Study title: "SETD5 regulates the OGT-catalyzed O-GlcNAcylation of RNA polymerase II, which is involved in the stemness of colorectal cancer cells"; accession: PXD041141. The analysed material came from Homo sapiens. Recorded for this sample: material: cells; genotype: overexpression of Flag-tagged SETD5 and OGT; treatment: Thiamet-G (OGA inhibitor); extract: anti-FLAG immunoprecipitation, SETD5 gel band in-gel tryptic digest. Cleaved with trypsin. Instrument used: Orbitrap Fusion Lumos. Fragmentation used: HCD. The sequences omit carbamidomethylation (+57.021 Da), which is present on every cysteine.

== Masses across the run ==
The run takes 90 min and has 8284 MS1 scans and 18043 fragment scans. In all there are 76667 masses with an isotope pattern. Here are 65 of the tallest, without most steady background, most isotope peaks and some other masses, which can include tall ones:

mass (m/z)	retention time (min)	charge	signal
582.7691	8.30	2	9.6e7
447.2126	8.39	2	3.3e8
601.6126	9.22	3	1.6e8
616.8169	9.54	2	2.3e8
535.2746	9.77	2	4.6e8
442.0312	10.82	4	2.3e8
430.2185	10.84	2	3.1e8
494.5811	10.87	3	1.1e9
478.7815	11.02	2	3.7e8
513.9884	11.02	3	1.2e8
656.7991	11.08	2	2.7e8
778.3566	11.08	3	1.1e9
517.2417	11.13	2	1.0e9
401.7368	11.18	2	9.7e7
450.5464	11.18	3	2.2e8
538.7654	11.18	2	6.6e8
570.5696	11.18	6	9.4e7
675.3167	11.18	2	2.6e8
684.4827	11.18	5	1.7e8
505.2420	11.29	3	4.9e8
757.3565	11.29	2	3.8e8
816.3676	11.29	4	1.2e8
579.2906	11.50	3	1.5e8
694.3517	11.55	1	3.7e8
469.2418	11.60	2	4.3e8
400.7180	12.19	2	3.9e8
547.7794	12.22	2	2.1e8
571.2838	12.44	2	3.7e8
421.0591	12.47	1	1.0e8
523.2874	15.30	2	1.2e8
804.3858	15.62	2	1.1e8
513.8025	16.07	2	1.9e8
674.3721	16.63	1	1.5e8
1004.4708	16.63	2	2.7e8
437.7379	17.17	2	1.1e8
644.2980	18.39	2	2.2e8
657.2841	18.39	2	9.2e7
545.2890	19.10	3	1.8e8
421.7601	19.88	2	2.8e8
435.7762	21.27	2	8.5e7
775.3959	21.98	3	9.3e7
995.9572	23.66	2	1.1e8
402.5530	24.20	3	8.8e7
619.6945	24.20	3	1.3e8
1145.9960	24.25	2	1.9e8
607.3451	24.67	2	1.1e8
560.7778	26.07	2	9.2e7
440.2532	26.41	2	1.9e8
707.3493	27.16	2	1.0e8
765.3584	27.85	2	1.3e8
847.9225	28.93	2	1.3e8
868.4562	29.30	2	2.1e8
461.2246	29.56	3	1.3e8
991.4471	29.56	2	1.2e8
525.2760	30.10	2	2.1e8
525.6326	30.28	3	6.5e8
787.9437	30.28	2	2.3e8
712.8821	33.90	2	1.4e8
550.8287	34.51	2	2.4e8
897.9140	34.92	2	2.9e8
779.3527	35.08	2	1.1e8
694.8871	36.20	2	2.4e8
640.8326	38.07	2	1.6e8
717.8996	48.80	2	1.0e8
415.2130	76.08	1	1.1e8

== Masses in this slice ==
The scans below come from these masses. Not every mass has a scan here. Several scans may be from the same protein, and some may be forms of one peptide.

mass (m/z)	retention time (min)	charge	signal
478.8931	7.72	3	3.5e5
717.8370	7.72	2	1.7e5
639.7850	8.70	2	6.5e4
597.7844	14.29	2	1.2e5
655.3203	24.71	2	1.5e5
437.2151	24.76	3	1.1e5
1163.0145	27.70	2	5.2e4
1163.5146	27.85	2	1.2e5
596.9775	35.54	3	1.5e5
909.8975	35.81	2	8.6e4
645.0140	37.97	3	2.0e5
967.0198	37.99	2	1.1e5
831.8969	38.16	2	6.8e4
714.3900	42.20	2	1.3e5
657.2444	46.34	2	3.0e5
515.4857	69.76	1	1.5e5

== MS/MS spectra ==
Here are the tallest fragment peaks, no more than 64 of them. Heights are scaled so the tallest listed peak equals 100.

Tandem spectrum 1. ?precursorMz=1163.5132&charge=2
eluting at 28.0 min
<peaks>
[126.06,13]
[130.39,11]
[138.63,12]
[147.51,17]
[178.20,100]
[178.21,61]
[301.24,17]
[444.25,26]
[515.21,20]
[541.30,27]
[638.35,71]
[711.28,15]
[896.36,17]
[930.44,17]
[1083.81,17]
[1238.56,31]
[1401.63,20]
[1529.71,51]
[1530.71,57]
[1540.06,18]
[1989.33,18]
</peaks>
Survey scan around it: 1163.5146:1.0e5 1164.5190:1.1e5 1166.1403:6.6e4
Top hit: YVTM[Oxidation]VENAYYYCNPPPAEK via the M+1 peak
Confidence: 0.85
Could also be: another sequence or form [0.15]
Source protein: Regulator of nonsense transcripts 2 (UPF2, Q9HAU5)
Fragment annotation:
444.25  y(4)
541.30  y(5)
638.35  y(6)
1238.56  y(10)
1401.63  y(11)

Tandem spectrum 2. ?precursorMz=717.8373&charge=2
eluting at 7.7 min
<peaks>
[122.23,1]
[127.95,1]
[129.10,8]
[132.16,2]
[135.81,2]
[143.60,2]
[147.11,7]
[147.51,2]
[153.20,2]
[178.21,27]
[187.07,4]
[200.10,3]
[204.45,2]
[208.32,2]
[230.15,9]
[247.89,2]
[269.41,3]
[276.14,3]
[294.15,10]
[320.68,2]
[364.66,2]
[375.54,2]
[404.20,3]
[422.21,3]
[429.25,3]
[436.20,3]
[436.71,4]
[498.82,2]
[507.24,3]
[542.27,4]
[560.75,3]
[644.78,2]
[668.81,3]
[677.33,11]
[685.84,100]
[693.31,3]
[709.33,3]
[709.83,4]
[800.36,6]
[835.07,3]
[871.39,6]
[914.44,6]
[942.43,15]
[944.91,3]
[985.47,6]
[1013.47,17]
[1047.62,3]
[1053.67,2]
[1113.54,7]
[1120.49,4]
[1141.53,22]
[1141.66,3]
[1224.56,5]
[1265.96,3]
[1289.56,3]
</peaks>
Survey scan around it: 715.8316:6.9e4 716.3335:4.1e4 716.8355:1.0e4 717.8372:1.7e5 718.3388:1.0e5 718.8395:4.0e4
Top hit: RQQEEEAAAQM[Oxidation]K
Confidence: 0.99
Source protein: Regulator of nonsense transcripts 2 (UPF2, Q9HAU5)
Fragment annotation:
129.10  y(1)-H2O
147.11  y(1)
230.15  y(2)-CH4SO
276.14  y(2)-H2O
294.15  y(2)
404.20  y(3)-H2O
422.21  y(3)
429.25  y(4)-CH4SO
436.20  b(7)^2
507.24  b(9)^2
542.27  b(4)
644.78  b(11)^2
685.84  precursor-CH4SO^2
709.33  precursor-NH3^2
709.83  precursor-NH3^2+i
800.36  b(6)
871.39  b(7)
914.44  a(8)
942.43  b(8)
985.47  a(9)
1013.47  b(9)
1113.54  a(10)
1141.53  b(10)
1224.56  b(11)-CH4SO

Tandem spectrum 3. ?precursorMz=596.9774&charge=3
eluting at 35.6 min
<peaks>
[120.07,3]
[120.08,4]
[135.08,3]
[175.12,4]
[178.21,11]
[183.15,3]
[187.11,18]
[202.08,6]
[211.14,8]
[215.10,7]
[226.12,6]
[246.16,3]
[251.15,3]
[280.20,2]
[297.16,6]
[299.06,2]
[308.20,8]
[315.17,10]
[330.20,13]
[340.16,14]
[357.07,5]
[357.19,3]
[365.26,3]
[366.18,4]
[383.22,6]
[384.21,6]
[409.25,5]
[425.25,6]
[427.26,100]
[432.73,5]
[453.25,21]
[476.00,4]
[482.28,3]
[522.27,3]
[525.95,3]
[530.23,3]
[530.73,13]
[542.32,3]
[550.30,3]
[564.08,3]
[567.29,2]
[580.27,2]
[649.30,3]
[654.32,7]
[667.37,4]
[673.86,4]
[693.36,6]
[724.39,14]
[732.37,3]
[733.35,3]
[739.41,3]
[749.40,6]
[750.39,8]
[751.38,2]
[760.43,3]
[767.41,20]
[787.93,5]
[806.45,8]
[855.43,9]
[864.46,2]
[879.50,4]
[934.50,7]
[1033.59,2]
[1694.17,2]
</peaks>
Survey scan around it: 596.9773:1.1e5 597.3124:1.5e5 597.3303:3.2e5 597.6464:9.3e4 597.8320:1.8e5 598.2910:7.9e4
Top hit: DVVEHLLQMGANVHAR
Confidence: 0.99
Source protein: Poly [ADP-ribose] polymerase tankyrase-1 (TNKS, O95271)
Fragment annotation:
175.12  y(1)
187.11  a(2)
215.10  b(2)
246.16  y(2)
366.18  internal VEH
383.22  y(3)
482.28  y(4)
580.27  b(5)
654.32  b(12)^2
667.37  y(6)
673.86  y(12)^2
693.36  b(6)
724.39  y(7)
787.93  y(14)^2
806.45  b(7)
855.43  y(8)
934.50  b(8)

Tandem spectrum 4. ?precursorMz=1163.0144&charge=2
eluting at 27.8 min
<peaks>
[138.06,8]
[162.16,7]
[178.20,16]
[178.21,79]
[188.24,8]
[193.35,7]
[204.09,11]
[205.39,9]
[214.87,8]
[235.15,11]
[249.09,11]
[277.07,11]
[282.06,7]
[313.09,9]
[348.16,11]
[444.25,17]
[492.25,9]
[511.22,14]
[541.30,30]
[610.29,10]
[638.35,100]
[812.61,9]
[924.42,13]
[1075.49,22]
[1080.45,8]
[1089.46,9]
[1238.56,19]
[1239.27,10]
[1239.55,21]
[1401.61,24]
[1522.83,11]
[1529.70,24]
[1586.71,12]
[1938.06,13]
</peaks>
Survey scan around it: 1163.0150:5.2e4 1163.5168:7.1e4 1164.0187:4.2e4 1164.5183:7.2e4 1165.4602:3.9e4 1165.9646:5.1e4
Top hit: YVTM[Oxidation]VENAYYYCNPPPAEK
Confidence: 0.99
Source protein: Regulator of nonsense transcripts 2 (UPF2, Q9HAU5)
Fragment annotation:
235.15  a(2)
249.09  internal TM[Oxidation]
348.16  internal VTM[Oxidation]
444.25  y(4)
492.25  internal PPPAE
511.22  b(4)
541.30  y(5)
610.29  b(5)
638.35  y(6)
924.42  b(8)
1075.49  y(9)
1238.56  y(10)
1239.55  y(10)+i
1401.61  y(11)
1586.71  y(13)

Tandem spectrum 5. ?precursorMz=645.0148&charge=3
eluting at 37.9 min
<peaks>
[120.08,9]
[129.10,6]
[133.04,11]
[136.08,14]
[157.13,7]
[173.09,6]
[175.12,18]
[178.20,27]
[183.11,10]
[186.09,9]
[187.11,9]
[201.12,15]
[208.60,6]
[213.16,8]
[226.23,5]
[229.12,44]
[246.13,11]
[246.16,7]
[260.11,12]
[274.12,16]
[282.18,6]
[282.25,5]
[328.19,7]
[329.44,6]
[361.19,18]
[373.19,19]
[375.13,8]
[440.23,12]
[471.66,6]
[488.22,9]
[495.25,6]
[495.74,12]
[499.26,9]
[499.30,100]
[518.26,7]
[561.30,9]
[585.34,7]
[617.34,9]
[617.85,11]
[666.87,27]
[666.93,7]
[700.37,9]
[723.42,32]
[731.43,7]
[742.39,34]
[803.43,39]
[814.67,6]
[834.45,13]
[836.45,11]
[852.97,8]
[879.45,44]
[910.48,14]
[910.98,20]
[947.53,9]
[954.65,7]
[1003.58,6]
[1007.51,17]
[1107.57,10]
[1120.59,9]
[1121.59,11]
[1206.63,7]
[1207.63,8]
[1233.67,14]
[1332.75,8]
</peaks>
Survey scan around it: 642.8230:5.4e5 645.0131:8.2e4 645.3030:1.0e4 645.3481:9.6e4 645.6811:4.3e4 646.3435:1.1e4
Top hit: IDVCIVLLQHGADPNIR
Confidence: 0.99
Source protein: Poly [ADP-ribose] polymerase tankyrase-1 (TNKS, O95271)
Fragment annotation:
133.04  imm(C(cam))
175.12  y(1)
201.12  a(2)
213.16  internal IV
229.12  b(2)
246.13  internal CI-CO
260.11  internal VC
274.12  internal CI
328.19  b(3)
373.19  internal VCI
375.13  internal DVC
440.23  y(8)^2
488.22  b(4)
495.25  y(9)-H2O^2
495.74  y(9)-NH3^2
499.30  y(4)
617.34  y(11)^2
617.85  y(11)^2+i
666.87  y(12)^2
700.37  b(6)
723.42  y(13)^2
742.39  y(7)
803.43  y(14)^2
852.97  y(15)^2
879.45  y(8)
910.48  y(16)^2
910.98  y(16)^2+i
1007.51  y(9)
1120.59  y(10)
1121.59  y(10)+i
1233.67  y(11)
1332.75  y(12)

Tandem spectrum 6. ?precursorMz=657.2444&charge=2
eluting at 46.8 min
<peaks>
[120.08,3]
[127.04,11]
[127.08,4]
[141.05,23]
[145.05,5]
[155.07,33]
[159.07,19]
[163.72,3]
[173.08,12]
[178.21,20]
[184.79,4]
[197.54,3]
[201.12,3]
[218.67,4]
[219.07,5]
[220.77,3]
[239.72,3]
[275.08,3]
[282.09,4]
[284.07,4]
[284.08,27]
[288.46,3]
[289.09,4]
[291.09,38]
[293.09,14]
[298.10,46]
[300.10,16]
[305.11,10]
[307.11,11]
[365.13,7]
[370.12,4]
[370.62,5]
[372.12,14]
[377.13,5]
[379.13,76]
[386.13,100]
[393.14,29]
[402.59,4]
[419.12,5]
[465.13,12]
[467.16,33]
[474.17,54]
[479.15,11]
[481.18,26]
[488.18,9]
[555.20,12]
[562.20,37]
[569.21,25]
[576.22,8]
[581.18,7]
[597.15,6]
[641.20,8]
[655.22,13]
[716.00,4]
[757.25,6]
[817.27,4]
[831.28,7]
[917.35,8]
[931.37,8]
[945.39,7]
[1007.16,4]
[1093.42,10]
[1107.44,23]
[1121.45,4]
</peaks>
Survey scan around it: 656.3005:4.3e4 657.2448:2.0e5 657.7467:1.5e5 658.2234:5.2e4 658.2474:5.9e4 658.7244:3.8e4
Top hit: not identified

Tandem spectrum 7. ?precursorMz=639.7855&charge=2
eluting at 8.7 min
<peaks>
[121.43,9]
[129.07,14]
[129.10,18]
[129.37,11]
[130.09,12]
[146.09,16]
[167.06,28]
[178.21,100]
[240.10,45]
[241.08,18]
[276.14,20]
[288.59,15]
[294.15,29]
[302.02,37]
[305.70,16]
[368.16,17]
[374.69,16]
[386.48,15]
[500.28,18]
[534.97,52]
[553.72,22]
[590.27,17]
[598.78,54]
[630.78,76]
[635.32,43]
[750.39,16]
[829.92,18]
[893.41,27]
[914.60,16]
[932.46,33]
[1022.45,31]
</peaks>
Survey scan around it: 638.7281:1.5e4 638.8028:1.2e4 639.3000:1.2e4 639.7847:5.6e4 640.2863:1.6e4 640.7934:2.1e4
Top hit: QQEEEAAAQM[Oxidation]K
Confidence: 0.90
Source protein: Regulator of nonsense transcripts 2 (UPF2, Q9HAU5)
Fragment annotation:
129.10  y(1)-H2O
130.09  y(1)-NH3
240.10  b(2)-NH3
276.14  y(2)-H2O
294.15  y(2)
368.16  b(3)-H2O
500.28  y(5)-CH4SO
630.78  precursor-H2O^2
635.32  y(6)
893.41  y(8)
1022.45  y(9)

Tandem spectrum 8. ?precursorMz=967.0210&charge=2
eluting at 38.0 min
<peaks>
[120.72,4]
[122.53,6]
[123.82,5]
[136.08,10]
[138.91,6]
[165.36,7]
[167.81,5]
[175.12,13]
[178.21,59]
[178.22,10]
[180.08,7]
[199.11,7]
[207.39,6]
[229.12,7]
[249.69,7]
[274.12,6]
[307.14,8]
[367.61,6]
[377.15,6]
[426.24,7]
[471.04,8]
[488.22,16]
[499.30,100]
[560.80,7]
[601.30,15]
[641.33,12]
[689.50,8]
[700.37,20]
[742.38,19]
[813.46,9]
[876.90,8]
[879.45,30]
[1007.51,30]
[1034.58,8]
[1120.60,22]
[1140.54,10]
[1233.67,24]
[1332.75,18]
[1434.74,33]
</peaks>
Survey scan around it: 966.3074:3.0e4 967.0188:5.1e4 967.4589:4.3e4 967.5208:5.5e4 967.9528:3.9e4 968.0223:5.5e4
The same neutral mass as scan 5, at another charge and at about the same time. The peaks in common include scan 5's y(1), y(4), y(7), y(8), y(9), y(10), y(11) and y(12).
Top hit: IDVCIVLLQHGADPNIR
Confidence: 0.99
Source protein: Poly [ADP-ribose] polymerase tankyrase-1 (TNKS, O95271)
Fragment annotation:
175.12  y(1)
229.12  b(2)
488.22  b(4)
499.30  y(4)
560.80  y(10)^2
601.30  b(5)
700.37  b(6)
742.38  y(7)
813.46  b(7)
879.45  y(8)
1007.51  y(9)
1120.60  y(10)
1233.67  y(11)
1332.75  y(12)
1434.74  b(13)

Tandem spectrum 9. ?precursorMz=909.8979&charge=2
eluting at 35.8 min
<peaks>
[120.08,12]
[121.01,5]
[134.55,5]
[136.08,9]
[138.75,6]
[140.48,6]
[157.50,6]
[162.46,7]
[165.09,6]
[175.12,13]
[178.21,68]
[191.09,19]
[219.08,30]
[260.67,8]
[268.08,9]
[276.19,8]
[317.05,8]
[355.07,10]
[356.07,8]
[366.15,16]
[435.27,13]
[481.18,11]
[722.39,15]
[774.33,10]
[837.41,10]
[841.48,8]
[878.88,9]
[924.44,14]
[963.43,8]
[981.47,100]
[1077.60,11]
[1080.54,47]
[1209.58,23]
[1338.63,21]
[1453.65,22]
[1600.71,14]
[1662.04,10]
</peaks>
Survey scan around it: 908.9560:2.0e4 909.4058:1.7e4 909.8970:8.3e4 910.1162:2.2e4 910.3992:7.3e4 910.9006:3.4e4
Top hit: M[Oxidation]AFDEEVGSDSAELFR
Confidence: 0.99
Source protein: Myotubularin-related protein 5 (SBF1, O95248)
Fragment annotation:
120.08  imm(F)
175.12  y(1)
191.09  a(2)
219.08  b(2)
366.15  b(3)
435.27  y(3)
481.18  b(4)
722.39  y(6)
774.33  b(7)-CH4SO
837.41  y(7)
924.44  y(8)
981.47  y(9)
1080.54  y(10)
1209.58  y(11)
1338.63  y(12)
1453.65  y(13)
1600.71  y(14)

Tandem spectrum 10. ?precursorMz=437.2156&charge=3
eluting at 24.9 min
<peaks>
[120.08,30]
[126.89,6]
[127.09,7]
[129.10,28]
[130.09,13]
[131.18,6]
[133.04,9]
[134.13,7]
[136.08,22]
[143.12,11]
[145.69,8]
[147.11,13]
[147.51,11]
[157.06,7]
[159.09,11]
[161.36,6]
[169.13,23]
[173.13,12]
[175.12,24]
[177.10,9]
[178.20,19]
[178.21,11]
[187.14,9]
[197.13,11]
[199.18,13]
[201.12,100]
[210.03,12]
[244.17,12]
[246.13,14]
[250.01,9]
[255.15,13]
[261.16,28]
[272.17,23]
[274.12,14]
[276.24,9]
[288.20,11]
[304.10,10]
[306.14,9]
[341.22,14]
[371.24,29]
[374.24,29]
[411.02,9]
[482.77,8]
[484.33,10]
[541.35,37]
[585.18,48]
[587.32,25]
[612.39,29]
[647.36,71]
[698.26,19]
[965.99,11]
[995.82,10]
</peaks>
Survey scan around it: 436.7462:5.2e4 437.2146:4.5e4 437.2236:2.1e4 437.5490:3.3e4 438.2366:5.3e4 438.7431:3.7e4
Top hit: HCGDDIAGLVPR
Confidence: 0.99
Source protein: Regulator of nonsense transcripts 2 (UPF2, Q9HAU5)
Fragment annotation:
133.04  imm(C(cam))
175.12  y(1)
255.15  y(2)-NH3
272.17  y(2)
341.22  internal AGLV
371.24  y(3)
484.33  y(4)
541.35  y(5)
585.18  b(5)
612.39  y(6)
698.26  b(6)

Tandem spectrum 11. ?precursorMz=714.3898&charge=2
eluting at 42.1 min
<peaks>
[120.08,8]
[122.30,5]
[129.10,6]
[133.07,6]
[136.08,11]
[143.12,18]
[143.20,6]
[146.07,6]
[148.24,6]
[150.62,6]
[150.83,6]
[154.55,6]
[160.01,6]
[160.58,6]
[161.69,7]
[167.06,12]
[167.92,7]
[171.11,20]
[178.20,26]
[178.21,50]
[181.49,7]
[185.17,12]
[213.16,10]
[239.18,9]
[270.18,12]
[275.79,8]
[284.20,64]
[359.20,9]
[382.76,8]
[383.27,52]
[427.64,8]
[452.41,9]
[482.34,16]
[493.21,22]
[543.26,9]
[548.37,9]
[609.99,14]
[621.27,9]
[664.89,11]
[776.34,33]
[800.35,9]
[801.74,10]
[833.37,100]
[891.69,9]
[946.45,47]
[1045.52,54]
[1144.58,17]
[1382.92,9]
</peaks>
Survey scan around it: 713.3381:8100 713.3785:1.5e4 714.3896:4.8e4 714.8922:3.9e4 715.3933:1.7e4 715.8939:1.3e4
Top hit: AVLVVLGPWCADK
Confidence: 0.99
Source protein: Endoribonuclease Dicer (DICER1, Q9UPY3)
Fragment annotation:
129.10  y(1)-H2O
143.12  a(2)
171.11  b(2)
185.17  internal VL-CO
213.16  internal VL
270.18  internal VLG
284.20  b(3)
383.27  b(4)
482.34  b(5)
493.21  y(4)
776.34  y(6)
833.37  y(7)
946.45  y(8)
1045.52  y(9)
1144.58  y(10)

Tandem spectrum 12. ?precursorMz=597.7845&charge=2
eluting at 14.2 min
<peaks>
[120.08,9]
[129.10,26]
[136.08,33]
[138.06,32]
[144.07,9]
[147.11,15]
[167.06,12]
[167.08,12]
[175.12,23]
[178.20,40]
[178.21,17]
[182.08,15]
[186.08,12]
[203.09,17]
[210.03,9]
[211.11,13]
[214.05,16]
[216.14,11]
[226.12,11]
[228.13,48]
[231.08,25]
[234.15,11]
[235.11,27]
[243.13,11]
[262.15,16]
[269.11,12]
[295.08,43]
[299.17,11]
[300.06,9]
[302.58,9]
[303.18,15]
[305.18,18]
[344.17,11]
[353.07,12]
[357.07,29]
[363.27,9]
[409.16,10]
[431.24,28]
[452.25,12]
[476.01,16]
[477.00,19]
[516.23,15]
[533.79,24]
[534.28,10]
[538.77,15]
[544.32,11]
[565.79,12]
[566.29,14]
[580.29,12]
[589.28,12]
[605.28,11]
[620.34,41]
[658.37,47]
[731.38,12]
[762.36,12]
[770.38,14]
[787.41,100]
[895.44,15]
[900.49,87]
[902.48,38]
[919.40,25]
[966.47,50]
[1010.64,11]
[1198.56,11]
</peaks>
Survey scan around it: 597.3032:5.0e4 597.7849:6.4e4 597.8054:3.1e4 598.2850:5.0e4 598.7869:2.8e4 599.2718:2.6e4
Top hit: M[Oxidation]M[Oxidation]LENLQQR
Confidence: 0.99
Source protein: Regulator of nonsense transcripts 2 (UPF2, Q9HAU5)
Fragment annotation:
175.12  y(1)
231.08  b(2)-CH4SO
295.08  b(2)
303.18  y(2)
344.17  b(3)-CH4SO
431.24  y(3)
544.32  y(4)
565.79  precursor-CH4SO^2
566.29  precursor-CH4SO^2+i
589.28  precursor-NH3^2
658.37  y(5)
770.38  y(6)-NH3
787.41  y(6)
900.49  y(7)

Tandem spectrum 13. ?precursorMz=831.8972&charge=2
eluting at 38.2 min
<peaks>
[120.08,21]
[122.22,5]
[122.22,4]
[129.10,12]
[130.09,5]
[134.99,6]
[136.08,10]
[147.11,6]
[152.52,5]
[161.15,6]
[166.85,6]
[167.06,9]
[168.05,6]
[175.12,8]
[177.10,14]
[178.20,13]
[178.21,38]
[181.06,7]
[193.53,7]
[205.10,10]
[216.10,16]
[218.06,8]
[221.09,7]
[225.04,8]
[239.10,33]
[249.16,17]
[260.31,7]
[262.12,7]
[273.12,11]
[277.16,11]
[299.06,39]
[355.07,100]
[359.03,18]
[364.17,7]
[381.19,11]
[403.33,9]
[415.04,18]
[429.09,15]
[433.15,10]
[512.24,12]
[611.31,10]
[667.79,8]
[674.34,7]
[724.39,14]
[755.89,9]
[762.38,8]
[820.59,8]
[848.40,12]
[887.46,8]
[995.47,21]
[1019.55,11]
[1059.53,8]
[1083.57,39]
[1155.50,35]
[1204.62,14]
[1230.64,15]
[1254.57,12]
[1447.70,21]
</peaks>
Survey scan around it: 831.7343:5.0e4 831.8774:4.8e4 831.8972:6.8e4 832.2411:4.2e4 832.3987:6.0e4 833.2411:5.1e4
Top hit: SQGCFPVYLVYSDK
Confidence: 0.99
Source protein: Nischarin (NISCH, Q9Y2I1)
Fragment annotation:
120.08  imm(F)
129.10  y(1)-H2O
130.09  y(1)-NH3
136.08  imm(Y)
147.11  y(1)
216.10  b(2)
273.12  b(3)
433.15  b(4)
512.24  y(4)
611.31  y(5)
724.39  y(6)
887.46  y(7)
1083.57  y(9)
1230.64  y(10)
1447.70  y(12)
Likely interfering peptide: GFGFVCFSSPEEATK (2+), giving b(2) 205.10, b(3) 262.12, y(8) 848.40, y(9) 995.47, y(10) 1155.50, y(11) 1254.57

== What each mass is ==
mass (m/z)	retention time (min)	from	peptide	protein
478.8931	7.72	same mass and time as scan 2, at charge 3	RQQEEEAAAQM[Oxidation]K	UPF2
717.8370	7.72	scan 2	RQQEEEAAAQM[Oxidation]K	UPF2
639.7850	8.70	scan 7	QQEEEAAAQM[Oxidation]K	UPF2
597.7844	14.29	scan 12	M[Oxidation]M[Oxidation]LENLQQR	UPF2
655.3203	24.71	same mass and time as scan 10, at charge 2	HCGDDIAGLVPR	UPF2
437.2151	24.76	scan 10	HCGDDIAGLVPR	UPF2
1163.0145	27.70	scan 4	YVTM[Oxidation]VENAYYYCNPPPAEK	UPF2
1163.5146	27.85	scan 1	YVTM[Oxidation]VENAYYYCNPPPAEK via the M+1 peak	UPF2
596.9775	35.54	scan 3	DVVEHLLQMGANVHAR	TNKS
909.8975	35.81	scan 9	M[Oxidation]AFDEEVGSDSAELFR	SBF1
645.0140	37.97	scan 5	IDVCIVLLQHGADPNIR	TNKS
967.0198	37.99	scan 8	IDVCIVLLQHGADPNIR	TNKS
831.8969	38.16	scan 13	SQGCFPVYLVYSDK	NISCH
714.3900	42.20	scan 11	AVLVVLGPWCADK	DICER1
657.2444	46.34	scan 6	unassigned	-
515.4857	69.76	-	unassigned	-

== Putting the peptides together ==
- Scans 1, 2, 4, 7, 10 and 12: 5 peptides of Regulator of nonsense transcripts 2 (UPF2, Q9HAU5). These scans cover residues 111-122, 314-325, 744-762 and 1120-1128 of its 1272 residues.
- Scans 3, 5 and 8: 2 peptides of Poly [ADP-ribose] polymerase tankyrase-1 (TNKS, O95271). These scans cover residues 230-245 and 295-311 of its 1327 residues.